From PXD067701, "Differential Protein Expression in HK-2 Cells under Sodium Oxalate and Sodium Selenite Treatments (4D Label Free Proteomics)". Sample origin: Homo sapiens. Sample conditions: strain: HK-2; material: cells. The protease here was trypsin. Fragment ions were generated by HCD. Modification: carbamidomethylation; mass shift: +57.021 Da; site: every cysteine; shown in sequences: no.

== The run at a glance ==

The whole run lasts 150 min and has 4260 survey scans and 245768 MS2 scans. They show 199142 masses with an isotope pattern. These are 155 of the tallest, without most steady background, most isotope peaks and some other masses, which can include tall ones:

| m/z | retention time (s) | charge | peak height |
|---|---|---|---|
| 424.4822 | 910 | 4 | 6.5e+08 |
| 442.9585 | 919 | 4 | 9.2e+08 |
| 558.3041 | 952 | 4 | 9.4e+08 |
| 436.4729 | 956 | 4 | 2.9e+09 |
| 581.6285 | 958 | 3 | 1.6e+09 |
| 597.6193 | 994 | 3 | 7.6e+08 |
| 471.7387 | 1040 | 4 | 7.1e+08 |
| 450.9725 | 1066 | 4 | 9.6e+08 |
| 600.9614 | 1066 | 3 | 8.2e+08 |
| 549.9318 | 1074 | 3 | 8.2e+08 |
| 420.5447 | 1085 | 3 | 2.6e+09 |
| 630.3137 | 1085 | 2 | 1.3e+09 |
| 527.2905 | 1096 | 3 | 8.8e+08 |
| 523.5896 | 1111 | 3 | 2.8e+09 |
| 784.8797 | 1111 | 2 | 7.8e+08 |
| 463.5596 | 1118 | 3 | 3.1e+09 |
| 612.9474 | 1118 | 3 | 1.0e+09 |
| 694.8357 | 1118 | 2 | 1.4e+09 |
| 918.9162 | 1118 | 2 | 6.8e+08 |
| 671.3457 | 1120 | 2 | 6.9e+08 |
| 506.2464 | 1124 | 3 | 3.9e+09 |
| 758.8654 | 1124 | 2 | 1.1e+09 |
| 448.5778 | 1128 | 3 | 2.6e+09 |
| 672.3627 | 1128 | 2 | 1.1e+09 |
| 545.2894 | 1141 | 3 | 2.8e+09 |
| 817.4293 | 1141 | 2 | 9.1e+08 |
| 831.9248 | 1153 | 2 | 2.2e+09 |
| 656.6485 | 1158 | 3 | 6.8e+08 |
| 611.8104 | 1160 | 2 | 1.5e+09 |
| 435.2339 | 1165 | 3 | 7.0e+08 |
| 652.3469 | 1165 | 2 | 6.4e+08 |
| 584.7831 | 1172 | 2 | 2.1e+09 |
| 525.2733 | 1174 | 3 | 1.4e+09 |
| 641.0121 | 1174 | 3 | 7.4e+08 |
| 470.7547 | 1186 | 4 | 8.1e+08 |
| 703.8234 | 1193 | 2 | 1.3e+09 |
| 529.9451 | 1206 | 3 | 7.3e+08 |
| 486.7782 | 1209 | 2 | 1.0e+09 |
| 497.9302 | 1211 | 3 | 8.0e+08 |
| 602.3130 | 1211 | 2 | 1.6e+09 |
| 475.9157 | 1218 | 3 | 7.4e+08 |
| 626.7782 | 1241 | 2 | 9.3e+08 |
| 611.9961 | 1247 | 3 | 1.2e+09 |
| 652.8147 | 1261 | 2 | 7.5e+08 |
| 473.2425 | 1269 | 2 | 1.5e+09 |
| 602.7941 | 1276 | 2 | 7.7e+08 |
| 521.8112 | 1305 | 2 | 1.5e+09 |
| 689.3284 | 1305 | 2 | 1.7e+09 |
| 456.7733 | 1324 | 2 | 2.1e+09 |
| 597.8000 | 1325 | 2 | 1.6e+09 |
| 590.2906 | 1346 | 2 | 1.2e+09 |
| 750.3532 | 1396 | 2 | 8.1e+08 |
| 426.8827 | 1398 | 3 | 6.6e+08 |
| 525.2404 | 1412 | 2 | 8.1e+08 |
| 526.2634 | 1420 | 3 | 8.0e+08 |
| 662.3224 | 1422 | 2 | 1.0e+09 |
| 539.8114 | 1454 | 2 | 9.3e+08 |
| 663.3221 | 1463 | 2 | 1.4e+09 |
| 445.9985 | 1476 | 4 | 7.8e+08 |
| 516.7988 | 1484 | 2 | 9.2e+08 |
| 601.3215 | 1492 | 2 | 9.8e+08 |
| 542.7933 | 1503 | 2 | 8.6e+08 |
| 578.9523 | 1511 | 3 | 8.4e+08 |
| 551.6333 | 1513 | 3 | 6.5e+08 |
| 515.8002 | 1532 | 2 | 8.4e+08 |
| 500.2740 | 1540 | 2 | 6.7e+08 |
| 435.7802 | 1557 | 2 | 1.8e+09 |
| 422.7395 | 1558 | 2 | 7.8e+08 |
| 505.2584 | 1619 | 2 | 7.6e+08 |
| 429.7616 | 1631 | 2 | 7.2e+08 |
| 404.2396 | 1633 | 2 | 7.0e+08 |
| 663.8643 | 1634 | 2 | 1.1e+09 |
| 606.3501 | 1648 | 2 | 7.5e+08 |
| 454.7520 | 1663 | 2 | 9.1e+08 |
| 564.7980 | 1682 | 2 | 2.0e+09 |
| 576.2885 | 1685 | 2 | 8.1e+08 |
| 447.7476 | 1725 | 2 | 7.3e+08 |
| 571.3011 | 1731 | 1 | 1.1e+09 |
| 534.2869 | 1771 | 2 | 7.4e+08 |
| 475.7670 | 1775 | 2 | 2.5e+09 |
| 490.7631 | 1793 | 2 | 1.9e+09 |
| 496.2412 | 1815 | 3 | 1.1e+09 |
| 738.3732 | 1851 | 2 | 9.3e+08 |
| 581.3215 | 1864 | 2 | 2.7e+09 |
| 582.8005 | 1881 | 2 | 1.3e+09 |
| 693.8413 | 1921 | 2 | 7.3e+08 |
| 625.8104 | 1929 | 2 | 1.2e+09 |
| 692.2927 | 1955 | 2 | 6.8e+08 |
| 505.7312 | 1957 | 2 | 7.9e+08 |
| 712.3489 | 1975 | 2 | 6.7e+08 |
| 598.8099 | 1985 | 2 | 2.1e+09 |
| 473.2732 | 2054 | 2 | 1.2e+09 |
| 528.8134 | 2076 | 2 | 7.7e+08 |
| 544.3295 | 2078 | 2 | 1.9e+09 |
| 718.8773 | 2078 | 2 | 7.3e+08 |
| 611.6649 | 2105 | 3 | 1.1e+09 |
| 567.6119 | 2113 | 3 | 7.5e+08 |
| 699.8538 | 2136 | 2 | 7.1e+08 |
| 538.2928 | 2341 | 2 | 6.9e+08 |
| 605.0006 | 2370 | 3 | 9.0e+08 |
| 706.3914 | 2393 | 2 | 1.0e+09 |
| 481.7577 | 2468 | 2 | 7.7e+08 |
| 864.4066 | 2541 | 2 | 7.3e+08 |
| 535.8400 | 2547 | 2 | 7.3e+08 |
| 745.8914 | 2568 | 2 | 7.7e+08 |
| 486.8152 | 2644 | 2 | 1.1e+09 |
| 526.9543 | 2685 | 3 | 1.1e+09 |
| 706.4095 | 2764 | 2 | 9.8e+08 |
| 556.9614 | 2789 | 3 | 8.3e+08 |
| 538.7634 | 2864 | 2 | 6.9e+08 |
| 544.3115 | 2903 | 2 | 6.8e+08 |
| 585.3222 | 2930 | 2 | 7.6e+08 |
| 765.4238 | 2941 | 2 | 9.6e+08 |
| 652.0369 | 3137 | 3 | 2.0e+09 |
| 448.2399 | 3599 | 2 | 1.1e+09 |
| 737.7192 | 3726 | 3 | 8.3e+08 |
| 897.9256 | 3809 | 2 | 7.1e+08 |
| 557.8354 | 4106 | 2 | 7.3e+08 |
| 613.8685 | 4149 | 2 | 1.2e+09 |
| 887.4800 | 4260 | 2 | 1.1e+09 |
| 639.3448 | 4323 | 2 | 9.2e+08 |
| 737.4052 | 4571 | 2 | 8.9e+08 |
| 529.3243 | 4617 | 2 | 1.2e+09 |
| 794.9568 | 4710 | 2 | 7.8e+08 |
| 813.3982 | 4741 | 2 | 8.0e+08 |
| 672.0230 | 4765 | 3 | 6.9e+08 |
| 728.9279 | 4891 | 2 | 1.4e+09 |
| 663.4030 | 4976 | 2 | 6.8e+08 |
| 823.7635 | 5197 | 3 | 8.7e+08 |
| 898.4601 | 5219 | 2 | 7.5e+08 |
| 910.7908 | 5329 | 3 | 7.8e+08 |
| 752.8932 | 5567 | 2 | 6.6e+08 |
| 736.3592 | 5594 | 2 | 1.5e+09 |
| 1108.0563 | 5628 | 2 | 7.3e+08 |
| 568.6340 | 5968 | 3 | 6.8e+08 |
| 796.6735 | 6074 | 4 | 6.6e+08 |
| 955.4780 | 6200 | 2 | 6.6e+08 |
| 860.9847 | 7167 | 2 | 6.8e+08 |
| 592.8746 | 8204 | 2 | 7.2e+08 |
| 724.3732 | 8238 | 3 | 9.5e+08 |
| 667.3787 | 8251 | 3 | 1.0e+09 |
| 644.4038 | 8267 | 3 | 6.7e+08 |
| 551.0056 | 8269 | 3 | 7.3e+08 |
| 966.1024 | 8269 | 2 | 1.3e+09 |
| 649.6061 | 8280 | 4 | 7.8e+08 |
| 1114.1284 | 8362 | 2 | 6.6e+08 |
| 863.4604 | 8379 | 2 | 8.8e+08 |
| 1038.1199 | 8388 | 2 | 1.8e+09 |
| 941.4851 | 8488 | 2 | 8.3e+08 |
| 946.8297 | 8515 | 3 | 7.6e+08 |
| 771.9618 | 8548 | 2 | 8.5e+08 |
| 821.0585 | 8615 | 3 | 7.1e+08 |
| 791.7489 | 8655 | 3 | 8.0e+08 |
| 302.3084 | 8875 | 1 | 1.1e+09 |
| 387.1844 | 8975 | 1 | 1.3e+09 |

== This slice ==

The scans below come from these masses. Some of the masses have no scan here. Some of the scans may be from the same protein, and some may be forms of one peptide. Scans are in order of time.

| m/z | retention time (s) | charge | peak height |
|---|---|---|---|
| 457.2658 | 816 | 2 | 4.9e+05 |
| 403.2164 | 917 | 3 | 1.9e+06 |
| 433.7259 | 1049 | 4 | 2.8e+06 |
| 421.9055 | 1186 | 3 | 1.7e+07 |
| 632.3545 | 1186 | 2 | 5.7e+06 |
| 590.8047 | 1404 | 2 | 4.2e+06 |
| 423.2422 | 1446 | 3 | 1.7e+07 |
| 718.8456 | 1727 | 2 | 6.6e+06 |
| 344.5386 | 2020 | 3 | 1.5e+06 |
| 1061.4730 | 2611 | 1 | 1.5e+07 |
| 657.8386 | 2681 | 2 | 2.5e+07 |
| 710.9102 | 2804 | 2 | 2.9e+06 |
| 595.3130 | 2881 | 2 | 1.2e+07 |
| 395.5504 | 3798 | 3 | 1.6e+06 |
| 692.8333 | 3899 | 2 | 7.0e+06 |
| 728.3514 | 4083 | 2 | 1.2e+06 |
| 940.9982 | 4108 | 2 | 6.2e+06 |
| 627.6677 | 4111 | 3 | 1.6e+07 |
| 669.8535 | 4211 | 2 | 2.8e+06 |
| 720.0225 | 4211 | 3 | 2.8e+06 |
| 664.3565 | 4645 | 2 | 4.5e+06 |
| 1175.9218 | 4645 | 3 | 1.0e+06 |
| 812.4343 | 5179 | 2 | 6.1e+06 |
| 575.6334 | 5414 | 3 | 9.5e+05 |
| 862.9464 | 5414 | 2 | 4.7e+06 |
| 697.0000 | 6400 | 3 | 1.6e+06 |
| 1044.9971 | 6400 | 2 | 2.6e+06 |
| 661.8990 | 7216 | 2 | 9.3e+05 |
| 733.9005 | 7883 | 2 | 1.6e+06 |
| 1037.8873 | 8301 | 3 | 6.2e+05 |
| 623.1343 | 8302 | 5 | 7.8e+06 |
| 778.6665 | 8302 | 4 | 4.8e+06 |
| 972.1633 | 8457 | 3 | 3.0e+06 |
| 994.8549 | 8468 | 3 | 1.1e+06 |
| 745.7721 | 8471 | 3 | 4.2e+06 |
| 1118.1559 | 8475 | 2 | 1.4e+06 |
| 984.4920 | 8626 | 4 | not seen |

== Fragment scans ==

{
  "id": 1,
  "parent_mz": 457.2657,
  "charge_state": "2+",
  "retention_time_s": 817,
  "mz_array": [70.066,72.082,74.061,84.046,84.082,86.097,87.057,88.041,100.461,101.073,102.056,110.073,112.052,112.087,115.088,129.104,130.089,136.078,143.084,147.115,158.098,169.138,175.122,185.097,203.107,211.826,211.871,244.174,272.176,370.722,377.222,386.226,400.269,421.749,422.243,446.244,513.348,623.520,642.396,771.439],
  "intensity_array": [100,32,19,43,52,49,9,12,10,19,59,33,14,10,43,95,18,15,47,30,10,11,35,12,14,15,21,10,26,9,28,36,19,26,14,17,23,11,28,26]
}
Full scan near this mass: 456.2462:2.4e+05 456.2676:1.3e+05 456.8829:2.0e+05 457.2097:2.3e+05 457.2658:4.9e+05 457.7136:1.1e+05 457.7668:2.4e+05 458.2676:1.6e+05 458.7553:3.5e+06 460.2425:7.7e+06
Peptide: AAEELKPR (confident)
Protein: mRNA export factor RAE1 (RAE1, P78406)
Fragment annotation: 70.066 immonium P, 84.046 immonium E-H2O, 84.082 immonium K-NH3, 86.097 immonium L/I, 102.056 immonium E, 112.087 immonium R-NH3, 115.088 a2, 143.084 b2, 175.122 y1, 272.176 y2, 377.222 y6-H2O++, 386.226 y6++, 400.269 y3, 421.749 y7++, 513.348 y4, 642.396 y5, 771.439 y6

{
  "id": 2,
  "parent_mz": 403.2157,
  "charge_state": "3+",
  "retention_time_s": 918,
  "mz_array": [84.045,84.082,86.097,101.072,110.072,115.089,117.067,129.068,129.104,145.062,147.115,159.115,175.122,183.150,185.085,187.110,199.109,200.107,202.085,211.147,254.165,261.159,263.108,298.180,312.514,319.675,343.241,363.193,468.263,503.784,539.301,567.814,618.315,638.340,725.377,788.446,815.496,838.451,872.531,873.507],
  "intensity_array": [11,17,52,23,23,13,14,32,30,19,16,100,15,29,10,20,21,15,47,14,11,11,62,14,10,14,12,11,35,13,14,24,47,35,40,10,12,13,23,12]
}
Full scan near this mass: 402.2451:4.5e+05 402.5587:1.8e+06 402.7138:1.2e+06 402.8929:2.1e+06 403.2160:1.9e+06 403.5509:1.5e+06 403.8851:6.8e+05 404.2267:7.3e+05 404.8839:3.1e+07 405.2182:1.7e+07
Peptide: SGGAPLSPQTHR (confident)
Protein: Long-chain-fatty-acid--CoA ligase 4 (ACSL4, O60488)
Fragment annotation: 84.045 immonium Q-NH3, 86.097 immonium L/I, 101.072 immonium Q, 110.072 immonium H, 117.067 a2, 145.062 b2, 175.122 y1, 202.085 b3, 298.180 internal-PLS, 319.675 y5++, 363.193 y6++, 468.263 y8++, 503.784 y9++, 638.340 y5, 725.377 y6, 838.451 y7

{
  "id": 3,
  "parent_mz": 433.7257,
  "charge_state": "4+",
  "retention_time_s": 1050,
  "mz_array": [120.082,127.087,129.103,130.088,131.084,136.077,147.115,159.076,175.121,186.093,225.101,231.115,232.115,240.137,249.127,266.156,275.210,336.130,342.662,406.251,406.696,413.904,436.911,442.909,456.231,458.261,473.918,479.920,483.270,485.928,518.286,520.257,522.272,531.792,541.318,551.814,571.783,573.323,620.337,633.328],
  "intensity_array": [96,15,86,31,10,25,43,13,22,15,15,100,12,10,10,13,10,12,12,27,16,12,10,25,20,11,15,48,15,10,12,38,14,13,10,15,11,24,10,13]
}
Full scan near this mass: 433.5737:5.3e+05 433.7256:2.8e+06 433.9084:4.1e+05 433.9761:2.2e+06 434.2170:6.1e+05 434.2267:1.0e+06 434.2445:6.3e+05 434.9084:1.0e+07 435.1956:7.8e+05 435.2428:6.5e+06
Peptide: EFESHLDKLDNEKK (confident)
Protein: N-lysine methyltransferase SMYD2 (SMYD2, Q9NRG4)
Fragment annotation: 120.082 immonium F, 129.103 y1-H2O, 130.088 y1-NH3, 147.115 y1, 249.127 a2, 275.210 y2, 413.904 y10+++, 442.909 y11+++, 485.928 y12+++, 518.286 y4, 551.814 y9++, 620.337 y10++, 633.328 y5

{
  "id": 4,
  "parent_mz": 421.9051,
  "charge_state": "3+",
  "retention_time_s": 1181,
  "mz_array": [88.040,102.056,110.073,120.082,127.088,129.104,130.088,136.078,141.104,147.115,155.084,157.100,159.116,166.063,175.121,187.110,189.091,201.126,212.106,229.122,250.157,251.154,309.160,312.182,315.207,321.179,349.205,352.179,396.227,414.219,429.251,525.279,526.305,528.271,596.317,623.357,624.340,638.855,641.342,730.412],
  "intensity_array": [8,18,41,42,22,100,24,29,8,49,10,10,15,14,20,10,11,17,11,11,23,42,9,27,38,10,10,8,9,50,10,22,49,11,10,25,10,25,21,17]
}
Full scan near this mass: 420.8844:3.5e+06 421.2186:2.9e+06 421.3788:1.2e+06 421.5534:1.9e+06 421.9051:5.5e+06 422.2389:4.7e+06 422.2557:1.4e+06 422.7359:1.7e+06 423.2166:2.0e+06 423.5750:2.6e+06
Peptide: IHYINPPNPAK (confident)
Protein: mRNA export factor RAE1 (RAE1, P78406)
Fragment annotation: 110.073 immonium H, 129.104 y1-H2O, 130.088 y1-NH3, 136.078 immonium Y, 147.115 y1, 201.126 y2-NH3, 212.106 internal-NP, 251.154 b2, 309.160 internal-NPP, 312.182 y6++, 315.207 y3, 321.179 b5++, 414.219 b3, 429.251 y4, 526.305 y5, 623.357 y6, 641.342 b5

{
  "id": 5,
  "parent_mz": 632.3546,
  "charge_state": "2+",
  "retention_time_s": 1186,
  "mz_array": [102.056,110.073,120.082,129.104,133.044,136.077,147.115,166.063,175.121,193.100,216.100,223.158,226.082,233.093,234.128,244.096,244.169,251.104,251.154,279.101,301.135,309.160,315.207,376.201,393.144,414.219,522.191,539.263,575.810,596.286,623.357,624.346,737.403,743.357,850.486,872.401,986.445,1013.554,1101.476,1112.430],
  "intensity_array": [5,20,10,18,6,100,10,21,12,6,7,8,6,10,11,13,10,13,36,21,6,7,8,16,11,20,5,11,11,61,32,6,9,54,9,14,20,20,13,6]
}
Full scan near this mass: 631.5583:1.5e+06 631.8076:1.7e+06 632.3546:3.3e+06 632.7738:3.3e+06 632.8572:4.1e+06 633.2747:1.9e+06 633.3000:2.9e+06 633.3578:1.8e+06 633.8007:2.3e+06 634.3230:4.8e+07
Same neutral mass as scan 4, at another charge and at about the same time. Shared peaks include that scan's b2, b3, y1, y3 and y6.
Peptide: IHYINPPNPAK (confident)
Protein: mRNA export factor RAE1 (RAE1, P78406)
Fragment annotation: 110.073 immonium H, 129.104 y1-H2O, 136.077 immonium Y, 147.115 y1, 223.158 a2, 251.154 b2, 301.135 internal-HY, 309.160 internal-NPP, 315.207 y3, 414.219 b3, 575.810 y10++, 623.357 y6, 737.403 y7, 850.486 y8, 1013.554 y9

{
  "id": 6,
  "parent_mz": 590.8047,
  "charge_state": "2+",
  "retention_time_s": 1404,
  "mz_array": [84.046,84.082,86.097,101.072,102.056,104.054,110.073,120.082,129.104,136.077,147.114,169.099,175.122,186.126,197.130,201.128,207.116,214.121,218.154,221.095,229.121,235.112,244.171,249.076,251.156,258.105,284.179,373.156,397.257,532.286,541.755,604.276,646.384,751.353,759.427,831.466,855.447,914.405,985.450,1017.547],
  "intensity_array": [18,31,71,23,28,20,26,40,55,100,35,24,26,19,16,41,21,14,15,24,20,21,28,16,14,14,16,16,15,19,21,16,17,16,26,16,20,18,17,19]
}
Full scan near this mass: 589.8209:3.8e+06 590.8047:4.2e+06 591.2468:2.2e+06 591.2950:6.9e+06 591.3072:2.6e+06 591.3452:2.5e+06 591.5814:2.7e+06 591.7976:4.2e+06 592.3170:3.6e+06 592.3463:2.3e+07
Peptide: YGENADLSLAK (fairly confident)
Protein: [F-actin]-monooxygenase MICAL2 (MICAL2, O94851)
Fragment annotation: 84.046 immonium E-H2O, 84.082 immonium K-NH3, 86.097 immonium L/I, 102.056 immonium E, 129.104 y1-H2O, 136.077 immonium Y, 147.114 y1, 201.128 y2-NH3, 218.154 y2, 221.095 b2, 646.384 y6, 831.466 y8

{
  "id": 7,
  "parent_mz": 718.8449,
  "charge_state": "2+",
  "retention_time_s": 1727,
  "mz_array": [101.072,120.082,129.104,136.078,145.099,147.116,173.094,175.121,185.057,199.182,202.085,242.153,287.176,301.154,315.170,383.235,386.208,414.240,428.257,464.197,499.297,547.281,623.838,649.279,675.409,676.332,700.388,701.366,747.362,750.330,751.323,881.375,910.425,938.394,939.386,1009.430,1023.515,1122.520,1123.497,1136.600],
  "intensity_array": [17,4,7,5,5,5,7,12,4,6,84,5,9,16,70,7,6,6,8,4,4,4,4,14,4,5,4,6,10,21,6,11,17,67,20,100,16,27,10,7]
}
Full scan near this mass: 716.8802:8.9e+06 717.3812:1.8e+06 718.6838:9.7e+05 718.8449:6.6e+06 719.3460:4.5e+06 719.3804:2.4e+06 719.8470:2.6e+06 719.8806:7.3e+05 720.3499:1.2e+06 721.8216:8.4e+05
Peptide: SNLIAGMTGQCER (confident)
Protein: Long-chain-fatty-acid--CoA ligase 4 (ACSL4, O60488)
Fragment annotation: 101.072 immonium Q, 175.121 y1, 185.057 b2-NH3, 202.085 b2, 242.153 internal-IAG, 287.176 a3, 315.170 b3, 428.257 b4, 464.197 y3, 499.297 b5, 649.279 y5, 750.330 y6, 881.375 y7, 938.394 y8, 1009.430 y9, 1122.520 y10

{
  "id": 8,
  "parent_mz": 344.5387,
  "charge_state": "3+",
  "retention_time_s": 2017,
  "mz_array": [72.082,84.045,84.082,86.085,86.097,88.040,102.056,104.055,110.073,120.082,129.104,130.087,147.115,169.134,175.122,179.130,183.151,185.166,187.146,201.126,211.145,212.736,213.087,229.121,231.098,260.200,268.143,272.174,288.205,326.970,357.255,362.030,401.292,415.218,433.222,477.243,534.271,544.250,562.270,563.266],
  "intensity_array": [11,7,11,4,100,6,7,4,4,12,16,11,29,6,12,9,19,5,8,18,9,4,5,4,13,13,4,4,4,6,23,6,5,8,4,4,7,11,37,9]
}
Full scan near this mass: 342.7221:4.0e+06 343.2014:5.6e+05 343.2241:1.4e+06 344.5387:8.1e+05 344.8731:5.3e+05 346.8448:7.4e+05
Peptide: ERFEIPIK (confident)
Protein: Long-chain-fatty-acid--CoA ligase 4 (ACSL4, O60488)
Fragment annotation: 84.045 immonium E-H2O, 84.082 immonium K-NH3, 86.097 immonium L/I, 102.056 a1, 120.082 immonium F, 129.104 y1-H2O, 130.087 y1-NH3, 147.115 y1, 179.130 y3++, 183.151 internal-IP-CO, 211.145 internal-IP, 260.200 y2, 268.143 b2-H2O, 357.255 y3, 415.218 b3-H2O, 433.222 b3, 534.271 a4, 544.250 b4-H2O, 562.270 b4

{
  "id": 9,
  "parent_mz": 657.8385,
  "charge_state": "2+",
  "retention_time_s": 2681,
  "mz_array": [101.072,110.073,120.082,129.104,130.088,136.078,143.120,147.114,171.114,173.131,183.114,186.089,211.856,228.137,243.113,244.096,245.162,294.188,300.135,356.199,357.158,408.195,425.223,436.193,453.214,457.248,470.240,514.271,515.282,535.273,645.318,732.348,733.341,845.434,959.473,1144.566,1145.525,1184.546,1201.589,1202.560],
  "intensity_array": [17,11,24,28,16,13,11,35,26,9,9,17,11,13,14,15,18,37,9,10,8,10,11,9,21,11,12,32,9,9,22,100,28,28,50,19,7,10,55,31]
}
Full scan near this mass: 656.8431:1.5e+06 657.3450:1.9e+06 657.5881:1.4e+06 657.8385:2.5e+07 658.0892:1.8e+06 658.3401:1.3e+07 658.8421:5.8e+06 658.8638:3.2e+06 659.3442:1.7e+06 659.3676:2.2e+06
Peptide: IGGQNISMGYFK (confident)
Protein: Long-chain-fatty-acid--CoA ligase 4 (ACSL4, O60488)
Fragment annotation: 101.072 immonium Q, 120.082 immonium F, 129.104 y1-H2O, 130.088 y1-NH3, 136.078 immonium Y, 143.120 a2, 147.114 y1, 171.114 b2, 186.089 internal-GQ, 228.137 b3, 243.113 internal-QN, 294.188 y2, 300.135 internal-GQN, 356.199 b4, 357.158 internal-GGQN, 453.214 b5-NH3, 457.248 y3, 470.240 b5, 514.271 y4, 535.273 y9-H2O++, 645.318 y5, 732.348 y6, 845.434 y7, 959.473 y8, 1144.566 y10, 1184.546 y11-NH3, 1201.589 y11

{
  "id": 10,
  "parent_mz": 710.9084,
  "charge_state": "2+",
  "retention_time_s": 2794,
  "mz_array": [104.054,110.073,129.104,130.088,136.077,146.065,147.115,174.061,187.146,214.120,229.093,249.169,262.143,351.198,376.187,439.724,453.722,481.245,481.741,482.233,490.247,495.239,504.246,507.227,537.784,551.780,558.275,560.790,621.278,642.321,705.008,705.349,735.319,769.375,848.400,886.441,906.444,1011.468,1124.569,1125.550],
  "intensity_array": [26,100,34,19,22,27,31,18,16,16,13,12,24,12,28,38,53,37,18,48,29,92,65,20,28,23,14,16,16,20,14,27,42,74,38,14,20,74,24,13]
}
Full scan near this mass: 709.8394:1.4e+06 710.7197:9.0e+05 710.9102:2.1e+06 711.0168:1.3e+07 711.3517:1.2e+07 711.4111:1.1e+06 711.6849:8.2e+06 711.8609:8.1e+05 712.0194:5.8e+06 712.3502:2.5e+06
Peptide: no confident match

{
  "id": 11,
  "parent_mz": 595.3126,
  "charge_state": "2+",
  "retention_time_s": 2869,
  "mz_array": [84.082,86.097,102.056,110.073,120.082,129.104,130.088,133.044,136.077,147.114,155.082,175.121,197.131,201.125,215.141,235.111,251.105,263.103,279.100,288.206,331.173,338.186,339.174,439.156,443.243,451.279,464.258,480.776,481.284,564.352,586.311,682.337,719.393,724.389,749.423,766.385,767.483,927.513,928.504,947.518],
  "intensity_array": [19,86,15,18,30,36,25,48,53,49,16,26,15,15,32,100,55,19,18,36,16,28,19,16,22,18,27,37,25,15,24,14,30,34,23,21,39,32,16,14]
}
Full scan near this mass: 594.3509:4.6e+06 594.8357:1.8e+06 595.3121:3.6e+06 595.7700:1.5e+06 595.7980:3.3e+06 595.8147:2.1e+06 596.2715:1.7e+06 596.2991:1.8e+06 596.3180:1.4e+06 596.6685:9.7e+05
Peptide: DFCGLTHLVK (tentative)
Protein: Leucine-rich repeat-containing protein 59 (LRRC59, Q96AG4), if the peptide is right
Fragment annotation: 84.082 immonium K-NH3, 86.097 immonium L/I, 110.073 immonium H, 120.082 immonium F, 129.104 y1-H2O, 130.088 y1-NH3, 133.044 immonium C(cam), 147.114 y1, 235.111 a2, 263.103 b2, 464.258 y8++, 586.311 parent-H2O++, 767.483 y7, 927.513 y8

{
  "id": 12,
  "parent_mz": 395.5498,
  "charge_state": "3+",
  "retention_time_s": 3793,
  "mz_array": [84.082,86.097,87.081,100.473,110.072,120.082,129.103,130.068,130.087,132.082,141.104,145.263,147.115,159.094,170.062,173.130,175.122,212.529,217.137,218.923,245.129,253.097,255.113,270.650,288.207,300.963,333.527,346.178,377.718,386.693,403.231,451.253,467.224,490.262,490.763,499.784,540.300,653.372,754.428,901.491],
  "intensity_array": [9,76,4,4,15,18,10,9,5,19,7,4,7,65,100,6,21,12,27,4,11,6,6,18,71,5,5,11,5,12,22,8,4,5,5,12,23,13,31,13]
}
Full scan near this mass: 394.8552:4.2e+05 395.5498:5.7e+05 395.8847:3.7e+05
Peptide: WPFTIHDLR (confident)
Protein: [F-actin]-monooxygenase MICAL2 (MICAL2, O94851) (or a close relative)
Fragment annotation: 86.097 immonium L/I, 110.072 immonium H, 120.082 immonium F, 159.094 immonium W, 175.122 y1, 217.137 internal-PF-CO, 245.129 internal-PF, 253.097 internal-HD, 270.650 y4++, 288.207 y2, 346.178 internal-PFT, 377.718 y6++, 403.231 y3, 451.253 y7++, 490.763 y8-H2O++, 499.784 y8++, 540.300 y4, 653.372 y5, 754.428 y6, 901.491 y7

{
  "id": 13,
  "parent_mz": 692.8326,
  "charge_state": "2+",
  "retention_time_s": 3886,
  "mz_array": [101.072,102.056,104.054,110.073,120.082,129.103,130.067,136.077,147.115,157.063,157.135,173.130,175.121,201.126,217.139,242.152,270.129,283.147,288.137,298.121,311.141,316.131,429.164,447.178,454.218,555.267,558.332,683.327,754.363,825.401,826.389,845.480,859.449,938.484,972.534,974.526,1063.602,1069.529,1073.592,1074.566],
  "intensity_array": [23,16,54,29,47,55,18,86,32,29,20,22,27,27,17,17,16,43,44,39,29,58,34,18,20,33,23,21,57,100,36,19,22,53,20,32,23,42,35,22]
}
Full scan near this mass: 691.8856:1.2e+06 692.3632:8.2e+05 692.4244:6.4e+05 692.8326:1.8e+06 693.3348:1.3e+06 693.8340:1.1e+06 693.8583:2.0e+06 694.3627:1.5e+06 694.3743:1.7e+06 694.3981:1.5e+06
Peptide: EWMIAAQTCFK (confident)
Protein: Long-chain-fatty-acid--CoA ligase 4 (ACSL4, O60488)
Fragment annotation: 101.072 immonium Q, 102.056 a1, 104.054 immonium M, 120.082 immonium F, 129.103 y1-H2O, 147.115 y1, 288.137 a2, 298.121 b2-H2O, 316.131 b2, 429.164 b3-H2O, 447.178 b3, 454.218 y3, 555.267 y4, 683.327 y5, 754.363 y6, 825.401 y7, 938.484 y8, 1069.529 y9

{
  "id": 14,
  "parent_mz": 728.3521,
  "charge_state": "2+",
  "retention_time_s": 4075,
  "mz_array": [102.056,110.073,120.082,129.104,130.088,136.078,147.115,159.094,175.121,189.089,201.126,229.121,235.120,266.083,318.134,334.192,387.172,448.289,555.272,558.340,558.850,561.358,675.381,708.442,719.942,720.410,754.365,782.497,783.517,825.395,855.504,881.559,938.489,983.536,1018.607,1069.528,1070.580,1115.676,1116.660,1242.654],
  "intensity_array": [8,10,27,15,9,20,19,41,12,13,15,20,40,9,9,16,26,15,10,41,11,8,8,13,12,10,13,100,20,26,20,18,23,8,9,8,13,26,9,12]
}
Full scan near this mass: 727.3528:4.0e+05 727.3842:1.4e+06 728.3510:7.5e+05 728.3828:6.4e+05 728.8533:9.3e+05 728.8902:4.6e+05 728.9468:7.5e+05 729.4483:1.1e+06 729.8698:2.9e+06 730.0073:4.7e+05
Against scan 13, the neutral mass is about 71.04 Da heavier. The peaks in common include scan 13's y1, y4, y6, y7, y8 and y9. Moved by the same mass: scan 13's b2 to 387.172 (b3 here).
Peptide: AEWMIAAQTCFK (fairly confident)
Protein: Long-chain-fatty-acid--CoA ligase 4 (ACSL4, O60488)
Fragment annotation: 102.056 immonium E, 120.082 immonium F, 129.104 y1-H2O, 130.088 y1-NH3, 147.115 y1, 159.094 immonium W, 387.172 b3, 555.272 y4, 754.365 y6, 825.395 y7, 938.489 y8, 1069.528 y9

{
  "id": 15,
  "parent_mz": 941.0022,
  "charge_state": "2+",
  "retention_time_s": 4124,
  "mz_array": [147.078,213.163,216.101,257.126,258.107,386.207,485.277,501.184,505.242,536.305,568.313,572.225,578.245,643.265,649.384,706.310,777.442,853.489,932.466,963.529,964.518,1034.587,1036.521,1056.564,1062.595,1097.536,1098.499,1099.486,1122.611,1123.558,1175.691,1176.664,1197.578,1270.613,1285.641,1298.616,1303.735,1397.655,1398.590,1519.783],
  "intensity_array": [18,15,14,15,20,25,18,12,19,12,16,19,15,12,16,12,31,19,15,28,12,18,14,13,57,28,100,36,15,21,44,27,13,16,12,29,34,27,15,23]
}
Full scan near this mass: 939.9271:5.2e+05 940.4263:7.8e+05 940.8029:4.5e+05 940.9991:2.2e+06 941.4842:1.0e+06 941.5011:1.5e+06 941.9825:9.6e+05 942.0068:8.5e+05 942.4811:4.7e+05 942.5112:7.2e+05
Peptide: RHEILQWVLQTDSQQ (confident)
Protein: Leucine-rich repeat-containing protein 59 (LRRC59, Q96AG4)
Fragment annotation: 147.078 y1, 257.126 y2-H2O, 258.107 y2-NH3, 536.305 b4, 578.245 y5, 649.384 b5, 706.310 y6, 777.442 b6, 932.466 parent-NH3++, 963.529 b7, 1062.595 b8, 1175.691 b9, 1303.735 b10

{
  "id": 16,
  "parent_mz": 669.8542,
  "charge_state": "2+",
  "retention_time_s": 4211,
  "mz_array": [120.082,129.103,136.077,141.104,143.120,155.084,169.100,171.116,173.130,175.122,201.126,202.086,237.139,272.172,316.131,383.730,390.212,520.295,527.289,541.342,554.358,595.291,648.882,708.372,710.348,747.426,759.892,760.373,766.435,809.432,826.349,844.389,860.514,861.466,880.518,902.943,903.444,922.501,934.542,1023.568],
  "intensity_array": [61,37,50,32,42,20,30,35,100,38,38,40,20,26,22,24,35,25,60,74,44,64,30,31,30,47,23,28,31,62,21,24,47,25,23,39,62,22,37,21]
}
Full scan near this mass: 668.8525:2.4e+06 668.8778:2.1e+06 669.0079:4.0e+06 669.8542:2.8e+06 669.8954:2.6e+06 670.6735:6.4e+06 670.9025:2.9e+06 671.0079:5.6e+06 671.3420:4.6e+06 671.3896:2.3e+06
Peptide: SNNYLNLTFPR (confident)
Protein: [F-actin]-monooxygenase MICAL2 (MICAL2, O94851)
Fragment annotation: 120.082 immonium F, 136.077 immonium Y, 175.122 y1, 202.086 b2, 272.172 y2, 316.131 b3, 520.295 y4, 747.426 y6, 860.514 y7, 903.444 b8-NH3, 1023.568 y8

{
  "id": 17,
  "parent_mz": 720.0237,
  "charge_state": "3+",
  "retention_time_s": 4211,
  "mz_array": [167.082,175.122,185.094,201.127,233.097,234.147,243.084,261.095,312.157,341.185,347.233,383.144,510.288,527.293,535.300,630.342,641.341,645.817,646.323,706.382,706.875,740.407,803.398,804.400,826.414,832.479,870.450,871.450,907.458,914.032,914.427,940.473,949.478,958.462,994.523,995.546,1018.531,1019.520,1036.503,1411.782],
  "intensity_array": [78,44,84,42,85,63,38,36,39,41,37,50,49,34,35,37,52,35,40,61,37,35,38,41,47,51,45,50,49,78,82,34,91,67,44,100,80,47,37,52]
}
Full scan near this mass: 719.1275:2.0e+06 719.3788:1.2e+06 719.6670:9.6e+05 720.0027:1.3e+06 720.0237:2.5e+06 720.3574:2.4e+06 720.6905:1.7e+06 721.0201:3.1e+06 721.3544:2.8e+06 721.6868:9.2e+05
Peptide: EMASAQEPDKLSMVMYLSK (confident)
Protein: [F-actin]-monooxygenase MICAL2 (MICAL2, O94851)
Fragment annotation: 233.097 a2, 234.147 y2, 243.084 b2-H2O, 261.095 b2, 341.185 internal-PDK, 347.233 y3, 510.288 y4, 641.341 y5, 706.382 y12++, 740.407 y6, 826.414 y14-NH3++, 870.450 y15++, 871.450 y7, 940.473 y8-H2O, 949.478 y17++, 958.462 y8

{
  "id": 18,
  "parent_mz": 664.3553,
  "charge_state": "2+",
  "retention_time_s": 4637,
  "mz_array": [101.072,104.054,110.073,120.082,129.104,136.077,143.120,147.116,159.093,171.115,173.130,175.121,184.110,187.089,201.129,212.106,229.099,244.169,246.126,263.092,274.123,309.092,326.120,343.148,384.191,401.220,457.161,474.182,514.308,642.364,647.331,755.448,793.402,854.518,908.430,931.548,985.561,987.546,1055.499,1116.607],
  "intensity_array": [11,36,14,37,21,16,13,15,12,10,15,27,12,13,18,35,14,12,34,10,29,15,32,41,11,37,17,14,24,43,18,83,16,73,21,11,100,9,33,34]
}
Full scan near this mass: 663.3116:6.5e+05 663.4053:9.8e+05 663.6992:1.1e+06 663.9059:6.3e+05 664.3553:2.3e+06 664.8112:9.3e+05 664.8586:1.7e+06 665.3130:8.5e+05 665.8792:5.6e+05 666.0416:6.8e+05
Peptide: NPMMVLQLPER (confident)
Protein: mRNA export factor RAE1 (RAE1, P78406)
Fragment annotation: 101.072 immonium Q, 104.054 immonium M, 175.121 y1, 184.110 a2, 212.106 b2, 263.092 internal-MM, 326.120 b3-NH3, 343.148 b3, 384.191 y3-NH3, 401.220 y3, 457.161 b4-NH3, 514.308 y4, 642.364 y5, 755.448 y6, 854.518 y7, 985.561 y8, 1116.607 y9

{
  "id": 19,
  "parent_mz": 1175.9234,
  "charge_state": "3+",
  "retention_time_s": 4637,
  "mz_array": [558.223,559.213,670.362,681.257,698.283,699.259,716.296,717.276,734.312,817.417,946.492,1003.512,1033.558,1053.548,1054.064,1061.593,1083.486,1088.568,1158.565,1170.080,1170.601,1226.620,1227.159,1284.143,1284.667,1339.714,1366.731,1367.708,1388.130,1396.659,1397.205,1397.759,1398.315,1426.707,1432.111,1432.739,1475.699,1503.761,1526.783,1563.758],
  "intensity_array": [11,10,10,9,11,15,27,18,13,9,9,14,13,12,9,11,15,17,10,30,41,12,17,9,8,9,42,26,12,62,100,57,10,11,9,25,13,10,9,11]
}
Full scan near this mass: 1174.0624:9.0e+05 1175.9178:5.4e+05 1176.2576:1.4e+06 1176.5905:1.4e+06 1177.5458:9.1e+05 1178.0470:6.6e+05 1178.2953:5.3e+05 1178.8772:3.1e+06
Peptide: SNGTNTSAPQ(deam)DIYAVNGIAFHPVHGTLATVGSDGR (tentative) or SN(deam)GTNTSAPQDIYAVNGIAFHPVHGTLATVGSDGR (doubtful) or SNGTN(deam)TSAPQDIYAVNGIAFHPVHGTLATVGSDGR (doubtful)
Same sequence; the site is what is uncertain.
Protein: mRNA export factor RAE1 (RAE1, P78406)
Fragment annotation (top candidate): 558.223 b6-NH3, 716.296 b8-NH3, 817.417 y16-NH3++, 946.492 y19++, 1003.512 y20++, 1088.568 y22++, 1170.080 y23++, 1170.601 y12, 1226.620 y24++, 1284.143 y25++, 1366.731 y14, 1397.205 y27++, 1432.739 y28++, 1503.761 y15, 1526.783 y30++

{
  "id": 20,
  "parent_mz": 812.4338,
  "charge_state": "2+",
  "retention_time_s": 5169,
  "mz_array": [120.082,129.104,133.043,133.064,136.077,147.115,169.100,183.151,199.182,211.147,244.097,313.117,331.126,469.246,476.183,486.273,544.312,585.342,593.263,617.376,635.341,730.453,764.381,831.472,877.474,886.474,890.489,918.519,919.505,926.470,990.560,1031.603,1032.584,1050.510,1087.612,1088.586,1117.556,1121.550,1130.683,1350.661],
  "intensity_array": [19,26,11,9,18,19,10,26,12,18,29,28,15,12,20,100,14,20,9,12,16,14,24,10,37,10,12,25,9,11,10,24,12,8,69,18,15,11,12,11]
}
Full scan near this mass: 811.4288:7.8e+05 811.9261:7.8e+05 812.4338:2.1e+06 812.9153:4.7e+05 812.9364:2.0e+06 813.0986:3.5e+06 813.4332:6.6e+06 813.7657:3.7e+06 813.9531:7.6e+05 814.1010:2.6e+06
Peptide: DQSYVISFVVPNQK (confident)
Protein: Long-chain-fatty-acid--CoA ligase 4 (ACSL4, O60488)
Fragment annotation: 120.082 immonium F, 129.104 y1-H2O, 136.077 immonium Y, 147.115 y1, 244.097 b2, 313.117 b3-H2O, 331.126 b3, 469.246 y4-NH3, 476.183 b4-H2O, 486.273 y4, 585.342 y5, 593.263 b5, 831.472 y7, 918.519 y8, 1031.603 y9, 1121.550 b10-NH3, 1130.683 y10

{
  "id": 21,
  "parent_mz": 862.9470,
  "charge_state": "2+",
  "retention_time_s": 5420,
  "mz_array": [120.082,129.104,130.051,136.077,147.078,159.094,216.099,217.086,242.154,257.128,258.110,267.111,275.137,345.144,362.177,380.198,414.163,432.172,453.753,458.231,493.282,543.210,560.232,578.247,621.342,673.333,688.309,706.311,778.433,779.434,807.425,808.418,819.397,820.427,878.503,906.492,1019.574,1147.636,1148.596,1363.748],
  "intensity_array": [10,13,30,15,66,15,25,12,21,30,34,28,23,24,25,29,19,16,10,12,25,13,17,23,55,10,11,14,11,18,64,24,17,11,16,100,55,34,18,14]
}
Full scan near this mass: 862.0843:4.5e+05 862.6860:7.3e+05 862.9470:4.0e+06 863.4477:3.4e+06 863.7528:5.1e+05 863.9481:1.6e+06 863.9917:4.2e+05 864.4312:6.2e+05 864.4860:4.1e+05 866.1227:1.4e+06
Against scan 15, the neutral mass is about 156.11 Da lighter. Shared peaks include scan 15's y1, y5 and y6. Moved by the same mass: scan 15's b4 to 380.198 (b3 here), b5 to 493.282 (b4 here), b6 to 621.342 (b5 here), b7 to 807.425 (b6 here), b8 to 906.492 (b7 here).
Peptide: HEILQWVLQTDSQQ (confident)
Protein: Leucine-rich repeat-containing protein 59 (LRRC59, Q96AG4)
Fragment annotation: 130.051 y1-NH3, 147.078 y1, 159.094 immonium W, 216.099 internal-SQ, 217.086 internal-TD, 242.154 internal-LQ, 257.128 y2-H2O, 258.110 y2-NH3, 267.111 b2, 275.137 y2, 345.144 y3-NH3, 380.198 b3, 453.753 b7++, 458.231 internal-LQTD, 493.282 b4, 560.232 y5-H2O, 578.247 y5, 621.342 b5, 706.311 y6, 807.425 b6, 819.397 y7, 878.503 a7, 906.492 b7, 1019.574 b8, 1147.636 b9

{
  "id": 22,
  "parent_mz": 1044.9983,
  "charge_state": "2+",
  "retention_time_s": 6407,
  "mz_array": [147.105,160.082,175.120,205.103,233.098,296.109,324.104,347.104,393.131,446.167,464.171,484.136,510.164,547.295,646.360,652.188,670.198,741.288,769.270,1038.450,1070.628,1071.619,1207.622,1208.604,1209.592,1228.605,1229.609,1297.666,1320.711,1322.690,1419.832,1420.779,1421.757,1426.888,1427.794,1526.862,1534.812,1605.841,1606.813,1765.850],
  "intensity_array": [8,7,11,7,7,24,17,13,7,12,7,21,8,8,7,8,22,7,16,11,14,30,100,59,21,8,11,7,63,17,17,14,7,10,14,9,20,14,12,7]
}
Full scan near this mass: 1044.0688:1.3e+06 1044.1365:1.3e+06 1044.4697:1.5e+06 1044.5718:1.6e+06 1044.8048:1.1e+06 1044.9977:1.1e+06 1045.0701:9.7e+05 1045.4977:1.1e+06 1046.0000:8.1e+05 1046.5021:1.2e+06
Peptide: CYCADVIYPMAVVATAER (fairly confident)
Protein: mRNA export factor RAE1 (RAE1, P78406)
Fragment annotation: 175.120 y1, 296.109 a2, 324.104 b2, 347.104 internal-CAD, 484.136 b3, 547.295 y5, 646.360 y6, 652.188 b5-H2O, 670.198 b5, 769.270 b6, 1207.622 y11, 1320.711 y12, 1534.812 y14, 1605.841 y15, 1765.850 y16

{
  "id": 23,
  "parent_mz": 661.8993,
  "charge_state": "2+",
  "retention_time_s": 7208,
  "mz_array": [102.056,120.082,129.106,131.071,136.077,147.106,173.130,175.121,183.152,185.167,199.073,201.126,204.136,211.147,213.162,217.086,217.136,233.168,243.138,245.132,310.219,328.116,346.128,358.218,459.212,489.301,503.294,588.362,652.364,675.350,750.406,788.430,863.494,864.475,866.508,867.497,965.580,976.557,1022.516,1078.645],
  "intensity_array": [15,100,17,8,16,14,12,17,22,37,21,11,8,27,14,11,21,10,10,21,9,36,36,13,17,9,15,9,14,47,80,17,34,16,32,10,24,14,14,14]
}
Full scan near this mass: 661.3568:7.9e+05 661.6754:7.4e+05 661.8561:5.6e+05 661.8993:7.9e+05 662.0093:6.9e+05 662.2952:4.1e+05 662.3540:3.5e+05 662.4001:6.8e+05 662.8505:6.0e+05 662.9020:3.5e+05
Peptide: FPLVTLYATLGK (confident)
Protein: Long-chain-fatty-acid--CoA ligase 4 (ACSL4, O60488)
Fragment annotation: 120.082 immonium F, 136.077 immonium Y, 204.136 y2, 217.136 a2, 245.132 b2, 358.218 b3, 489.301 y5, 588.362 y11++, 652.364 y6, 866.508 y8, 965.580 y9, 1078.645 y10

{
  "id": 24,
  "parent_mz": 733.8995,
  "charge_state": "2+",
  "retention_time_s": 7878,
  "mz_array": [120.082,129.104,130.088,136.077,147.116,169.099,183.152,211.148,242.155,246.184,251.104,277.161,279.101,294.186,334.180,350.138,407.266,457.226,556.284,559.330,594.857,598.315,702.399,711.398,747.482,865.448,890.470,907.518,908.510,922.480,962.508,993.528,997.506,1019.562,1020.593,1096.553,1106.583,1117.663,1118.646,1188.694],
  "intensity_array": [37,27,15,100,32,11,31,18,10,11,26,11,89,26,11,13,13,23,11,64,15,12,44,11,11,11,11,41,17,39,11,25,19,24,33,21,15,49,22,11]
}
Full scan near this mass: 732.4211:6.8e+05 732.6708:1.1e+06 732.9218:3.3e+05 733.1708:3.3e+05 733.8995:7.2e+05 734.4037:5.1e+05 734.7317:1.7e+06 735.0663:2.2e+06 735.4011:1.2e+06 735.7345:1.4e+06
Peptide: YDAPLCNLLLFK (confident)
Protein: Long-chain-fatty-acid--CoA ligase 4 (ACSL4, O60488)
Fragment annotation: 120.082 immonium F, 129.104 y1-H2O, 130.088 y1-NH3, 136.077 immonium Y, 147.116 y1, 169.099 internal-AP, 183.152 internal-PL-CO, 211.148 internal-PL, 251.104 a2, 277.161 y2-NH3, 279.101 b2, 294.186 y2, 350.138 b3, 407.266 y3, 559.330 y9++, 594.857 y10++, 711.398 internal-PLCNLL, 747.482 y6, 890.470 y7-NH3, 907.518 y7, 1020.593 y8, 1117.663 y9, 1188.694 y10

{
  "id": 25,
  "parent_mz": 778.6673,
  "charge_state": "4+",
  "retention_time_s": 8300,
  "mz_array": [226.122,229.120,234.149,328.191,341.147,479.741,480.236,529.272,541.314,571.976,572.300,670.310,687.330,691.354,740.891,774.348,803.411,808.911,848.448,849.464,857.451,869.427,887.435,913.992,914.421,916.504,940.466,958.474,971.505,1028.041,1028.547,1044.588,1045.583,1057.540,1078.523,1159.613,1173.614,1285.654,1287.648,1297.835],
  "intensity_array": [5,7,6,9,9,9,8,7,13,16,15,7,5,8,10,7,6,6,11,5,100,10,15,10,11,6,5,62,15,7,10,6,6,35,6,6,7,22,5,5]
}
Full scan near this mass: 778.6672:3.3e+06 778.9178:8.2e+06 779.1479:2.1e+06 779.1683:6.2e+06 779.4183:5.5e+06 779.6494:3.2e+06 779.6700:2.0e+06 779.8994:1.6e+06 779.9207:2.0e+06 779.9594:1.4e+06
Peptide: SVTHFDSLAVIDIPGADTLDKLFDHAVSK (confident)
Protein: Long-chain-fatty-acid--CoA ligase 4 (ACSL4, O60488)
Fragment annotation: 226.122 internal-PGA, 229.120 internal-ID, 234.149 y2, 328.191 internal-VID, 341.147 internal-PGAD, 479.741 b9++, 529.272 b10++, 541.314 y5, 571.976 y16+++, 774.348 b7, 803.411 y7, 848.448 y16-H2O++, 857.451 y16++, 869.427 b8-H2O, 887.435 b8, 913.992 y17++, 916.504 y8, 940.466 b9-H2O, 958.474 b9, 971.505 y18++, 1028.041 y19++, 1028.547 y19++ iso1, 1044.588 y9, 1045.583 y9 iso1, 1057.540 b10, 1159.613 y10, 1285.654 b12

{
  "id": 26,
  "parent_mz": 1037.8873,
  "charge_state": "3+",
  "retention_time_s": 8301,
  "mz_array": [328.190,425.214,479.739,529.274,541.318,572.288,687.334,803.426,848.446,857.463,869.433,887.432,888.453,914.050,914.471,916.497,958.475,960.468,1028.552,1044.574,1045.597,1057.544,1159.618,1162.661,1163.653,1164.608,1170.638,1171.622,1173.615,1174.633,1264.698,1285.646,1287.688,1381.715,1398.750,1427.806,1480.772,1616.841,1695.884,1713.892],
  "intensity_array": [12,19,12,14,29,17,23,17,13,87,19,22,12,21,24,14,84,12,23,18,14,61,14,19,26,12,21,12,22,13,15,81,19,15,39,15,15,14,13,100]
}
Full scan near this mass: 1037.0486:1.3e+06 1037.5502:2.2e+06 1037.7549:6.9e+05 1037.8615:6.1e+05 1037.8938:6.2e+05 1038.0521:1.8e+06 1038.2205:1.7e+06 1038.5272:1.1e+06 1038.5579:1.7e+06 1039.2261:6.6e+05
The same neutral mass as scan 25, at another charge and at about the same time. Recurring here: that scan's b9++, b10, b10++, b12, y5, y8, y10 and y16++.
Peptide: SVTHFDSLAVIDIPGADTLDKLFDHAVSK (fairly confident)
Protein: Long-chain-fatty-acid--CoA ligase 4 (ACSL4, O60488)
Fragment annotation: 328.190 internal-VID, 425.214 b4, 479.739 b9++, 529.274 b10++, 541.318 y5, 572.288 b5, 803.426 b16-H2O++, 848.446 y16-H2O++, 857.463 y16++, 869.433 b8-H2O, 887.432 b8, 916.497 y8, 958.475 b9, 1057.544 b10, 1159.618 y10, 1170.638 b11, 1285.646 b12, 1381.715 b26-NH3++, 1398.750 b13, 1616.841 y15, 1695.884 y16-H2O, 1713.892 y16

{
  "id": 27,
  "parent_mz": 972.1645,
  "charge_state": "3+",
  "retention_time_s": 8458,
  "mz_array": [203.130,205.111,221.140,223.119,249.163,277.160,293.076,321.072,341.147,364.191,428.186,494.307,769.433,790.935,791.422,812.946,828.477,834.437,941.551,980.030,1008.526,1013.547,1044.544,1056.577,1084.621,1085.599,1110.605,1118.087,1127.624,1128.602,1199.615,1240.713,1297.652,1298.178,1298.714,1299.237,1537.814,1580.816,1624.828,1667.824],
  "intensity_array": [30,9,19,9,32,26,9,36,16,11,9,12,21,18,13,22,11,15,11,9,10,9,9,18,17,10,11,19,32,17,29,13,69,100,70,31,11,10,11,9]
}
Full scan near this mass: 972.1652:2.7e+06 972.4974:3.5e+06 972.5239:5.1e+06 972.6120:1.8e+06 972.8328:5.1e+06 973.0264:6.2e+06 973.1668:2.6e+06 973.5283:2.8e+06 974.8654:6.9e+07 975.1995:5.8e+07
Peptide: CCPVYFELRPVVETGVELMSLPYR (fairly confident)
Protein: Chromatin assembly factor 1 subunit B (CHAF1B, Q13112)
Fragment annotation: 293.076 a2, 321.072 b2, 980.030 y17++, 1008.526 y8, 1044.544 y18++, 1118.087 y19++, 1199.615 y20++, 1297.652 y22++

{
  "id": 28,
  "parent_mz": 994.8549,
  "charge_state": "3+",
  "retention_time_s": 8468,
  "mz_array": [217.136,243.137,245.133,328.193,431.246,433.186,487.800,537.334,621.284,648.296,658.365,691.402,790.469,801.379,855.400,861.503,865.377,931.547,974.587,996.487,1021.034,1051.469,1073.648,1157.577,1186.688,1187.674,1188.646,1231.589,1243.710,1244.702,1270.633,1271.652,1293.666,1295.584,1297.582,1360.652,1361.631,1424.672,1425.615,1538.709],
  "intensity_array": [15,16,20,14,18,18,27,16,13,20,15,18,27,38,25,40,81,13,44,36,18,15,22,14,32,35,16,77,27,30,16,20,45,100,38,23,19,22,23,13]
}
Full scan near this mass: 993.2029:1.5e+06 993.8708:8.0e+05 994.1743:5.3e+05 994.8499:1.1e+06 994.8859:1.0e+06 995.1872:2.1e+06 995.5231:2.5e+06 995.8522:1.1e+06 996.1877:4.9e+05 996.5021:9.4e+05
Peptide: QAHQLLVALVGDSLLEPFWPM(ox)GTGCAR (fairly confident)
Protein: [F-actin]-monooxygenase MICAL2 (MICAL2, O94851)
Fragment annotation: 217.136 internal-PF-CO, 243.137 internal-LE, 245.133 internal-PF, 433.186 y8++, 487.800 b9++, 537.334 b10++, 621.284 y6, 648.296 y11++, 658.365 b13-NH3++, 691.402 b6, 790.469 b7, 801.379 y8-CH4SO, 861.503 b8, 865.377 y8, 974.587 b9, 1051.469 y9, 1073.648 b10, 1231.589 y11-CH4SO, 1295.584 y11

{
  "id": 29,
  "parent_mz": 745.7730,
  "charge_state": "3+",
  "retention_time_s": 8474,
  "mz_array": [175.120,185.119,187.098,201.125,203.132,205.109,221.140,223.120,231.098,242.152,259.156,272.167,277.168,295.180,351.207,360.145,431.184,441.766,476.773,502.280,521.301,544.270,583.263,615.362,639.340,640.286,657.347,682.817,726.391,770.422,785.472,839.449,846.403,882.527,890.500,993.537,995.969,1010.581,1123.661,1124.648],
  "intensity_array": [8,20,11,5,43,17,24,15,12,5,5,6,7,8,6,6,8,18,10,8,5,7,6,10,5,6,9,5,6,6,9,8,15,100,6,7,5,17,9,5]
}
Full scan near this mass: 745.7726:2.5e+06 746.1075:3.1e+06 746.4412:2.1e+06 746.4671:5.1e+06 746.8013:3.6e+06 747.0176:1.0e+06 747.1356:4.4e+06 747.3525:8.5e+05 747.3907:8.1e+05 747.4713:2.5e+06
Peptide: TEEAILISLAALQPGLIQAGAR (confident)
Protein: 28S rRNA (uridine-N(3))-methyltransferase (SPOUT1, Q5T280)
Fragment annotation: 175.120 y1, 201.125 internal-IS, 231.098 b2, 242.152 internal-LQ, 360.145 b3, 431.184 b4, 441.766 y9++, 502.280 y5, 544.270 b5, 615.362 y6, 639.340 b6-H2O, 657.347 b6, 770.422 b7, 785.472 y8, 839.449 b8-H2O, 882.527 y9, 993.537 y10-NH3, 1010.581 y10, 1123.661 y11

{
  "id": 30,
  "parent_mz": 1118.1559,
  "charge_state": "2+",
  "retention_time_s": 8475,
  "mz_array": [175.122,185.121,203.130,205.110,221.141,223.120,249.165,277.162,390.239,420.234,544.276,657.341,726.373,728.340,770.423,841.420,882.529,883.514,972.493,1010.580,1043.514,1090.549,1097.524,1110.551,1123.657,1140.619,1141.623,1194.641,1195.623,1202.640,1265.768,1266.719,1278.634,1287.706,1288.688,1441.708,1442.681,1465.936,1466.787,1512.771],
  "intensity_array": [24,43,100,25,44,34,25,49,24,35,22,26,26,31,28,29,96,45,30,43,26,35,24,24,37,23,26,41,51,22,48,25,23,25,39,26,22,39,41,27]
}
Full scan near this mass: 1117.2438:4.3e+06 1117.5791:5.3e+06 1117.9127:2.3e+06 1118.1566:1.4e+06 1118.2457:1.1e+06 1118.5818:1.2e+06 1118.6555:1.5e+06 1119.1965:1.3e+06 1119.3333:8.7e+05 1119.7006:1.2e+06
Same neutral mass as scan 29, in a different charge state and at about the same time. The peaks in common include scan 29's b6, b7, y1, y9, y10 and y11.
Peptide: TEEAILISLAALQPGLIQAGAR (fairly confident)
Protein: 28S rRNA (uridine-N(3))-methyltransferase (SPOUT1, Q5T280)
Fragment annotation: 175.122 y1, 657.341 b6, 770.423 b7, 882.529 y9, 1010.580 y10, 1123.657 y11

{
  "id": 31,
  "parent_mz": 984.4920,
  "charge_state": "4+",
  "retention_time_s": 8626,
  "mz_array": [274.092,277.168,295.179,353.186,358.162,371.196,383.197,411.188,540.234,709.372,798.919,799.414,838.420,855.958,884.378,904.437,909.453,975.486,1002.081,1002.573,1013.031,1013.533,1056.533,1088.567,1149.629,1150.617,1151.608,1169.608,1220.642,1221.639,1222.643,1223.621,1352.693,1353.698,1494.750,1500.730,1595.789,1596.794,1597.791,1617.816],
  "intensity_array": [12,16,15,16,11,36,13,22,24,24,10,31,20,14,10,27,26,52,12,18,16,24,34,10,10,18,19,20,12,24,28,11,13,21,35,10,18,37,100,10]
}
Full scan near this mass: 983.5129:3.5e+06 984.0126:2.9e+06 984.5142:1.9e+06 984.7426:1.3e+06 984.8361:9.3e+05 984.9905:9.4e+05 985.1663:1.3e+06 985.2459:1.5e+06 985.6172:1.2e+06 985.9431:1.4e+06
Peptide: DIEVTSSPDDSIGCLSFSPPTLPGNFLIAGSWANDVR (tentative)
Protein: mRNA export factor RAE1 (RAE1, P78406), if the peptide is right
Fragment annotation: 358.162 b3, 904.437 y8, 1013.031 y19++, 1013.533 y19++ iso1, 1056.533 y20++, 1088.567 y10, 1221.639 y23-NH3++

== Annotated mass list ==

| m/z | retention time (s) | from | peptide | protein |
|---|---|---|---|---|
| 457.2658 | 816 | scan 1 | AAEELKPR | RAE1 |
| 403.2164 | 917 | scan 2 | SGGAPLSPQTHR | ACSL4 |
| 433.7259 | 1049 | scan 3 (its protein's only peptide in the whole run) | EFESHLDKLDNEKK | SMYD2 (rests on one peptide) |
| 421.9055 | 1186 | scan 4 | IHYINPPNPAK | RAE1 |
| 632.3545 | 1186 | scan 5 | IHYINPPNPAK | RAE1 |
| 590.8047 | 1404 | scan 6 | YGENADLSLAK | MICAL2 |
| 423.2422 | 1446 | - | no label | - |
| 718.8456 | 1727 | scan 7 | SNLIAGMTGQCER | ACSL4 |
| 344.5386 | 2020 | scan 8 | ERFEIPIK | ACSL4 |
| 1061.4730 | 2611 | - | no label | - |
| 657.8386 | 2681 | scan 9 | IGGQNISMGYFK | ACSL4 |
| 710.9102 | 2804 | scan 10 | no label | - |
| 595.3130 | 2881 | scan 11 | DFCGLTHLVK (only a guess) | LRRC59, if the peptide is right |
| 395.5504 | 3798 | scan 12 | WPFTIHDLR | MICAL2 (or a close relative) |
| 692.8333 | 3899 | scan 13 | EWMIAAQTCFK | ACSL4 |
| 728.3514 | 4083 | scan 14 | AEWMIAAQTCFK | ACSL4 |
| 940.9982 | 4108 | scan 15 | RHEILQWVLQTDSQQ | LRRC59 |
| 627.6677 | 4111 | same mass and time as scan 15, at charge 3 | RHEILQWVLQTDSQQ | LRRC59 |
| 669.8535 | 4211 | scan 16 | SNNYLNLTFPR | MICAL2 |
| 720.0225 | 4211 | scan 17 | EMASAQEPDKLSMVMYLSK | MICAL2 |
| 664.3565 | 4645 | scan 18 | NPMMVLQLPER | RAE1 |
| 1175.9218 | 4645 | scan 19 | SNGTNTSAPQ(deam)DIYAVNGIAFHPVHGTLATVGSDGR (site uncertain) | RAE1 |
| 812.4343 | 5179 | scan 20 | DQSYVISFVVPNQK | ACSL4 |
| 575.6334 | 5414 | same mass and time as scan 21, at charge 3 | HEILQWVLQTDSQQ | LRRC59 |
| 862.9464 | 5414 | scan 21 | HEILQWVLQTDSQQ | LRRC59 |
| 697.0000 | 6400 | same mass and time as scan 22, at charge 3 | CYCADVIYPMAVVATAER | RAE1 |
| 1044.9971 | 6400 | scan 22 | CYCADVIYPMAVVATAER | RAE1 |
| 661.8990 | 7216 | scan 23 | FPLVTLYATLGK | ACSL4 |
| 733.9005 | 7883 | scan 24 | YDAPLCNLLLFK | ACSL4 |
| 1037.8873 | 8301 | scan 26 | SVTHFDSLAVIDIPGADTLDKLFDHAVSK | ACSL4 |
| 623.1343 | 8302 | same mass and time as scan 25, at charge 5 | SVTHFDSLAVIDIPGADTLDKLFDHAVSK | ACSL4 |
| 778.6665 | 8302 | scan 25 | SVTHFDSLAVIDIPGADTLDKLFDHAVSK | ACSL4 |
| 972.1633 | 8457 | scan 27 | CCPVYFELRPVVETGVELMSLPYR | CHAF1B |
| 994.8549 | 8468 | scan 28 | QAHQLLVALVGDSLLEPFWPM(ox)GTGCAR | MICAL2 |
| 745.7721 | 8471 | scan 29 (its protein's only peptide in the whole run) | TEEAILISLAALQPGLIQAGAR | SPOUT1 (rests on one peptide) |
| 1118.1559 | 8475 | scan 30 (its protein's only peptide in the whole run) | TEEAILISLAALQPGLIQAGAR | SPOUT1 (rests on one peptide) |
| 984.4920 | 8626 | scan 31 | DIEVTSSPDDSIGCLSFSPPTLPGNFLIAGSWANDVR (uncertain) | RAE1, if the peptide is right |

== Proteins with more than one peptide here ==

- Scans 1, 4, 5, 18, 19 and 22: 5 peptides of mRNA export factor RAE1 (RAE1, P78406). These scans cover residues 162-190, 242-252, 262-296 and 358-365 of its 368 residues. Scan 31 may belong here too.
- Scans 2, 7, 8, 9, 13, 14, 20, 23, 24, 25 and 26: 10 peptides of Long-chain-fatty-acid--CoA ligase 4 (ACSL4, O60488). These scans cover residues 61-89, 161-172, 175-186, 293-305, 415-426, 441-452, 521-532, 608-621 and 663-670 of its 711 residues.
- Scans 6, 12, 16, 17 and 28: 5 peptides of [F-actin]-monooxygenase MICAL2 (MICAL2, O94851). These scans cover residues 130-138, 387-413, 598-616, 636-646 and 650-660 of its 1957 residues. 1 of the peptides could also come from a close relative.
- Scans 15 and 21: 2 peptides of Leucine-rich repeat-containing protein 59 (LRRC59, Q96AG4). These scans cover residues 293-307 of its 307 residues. Scan 11 may belong here too.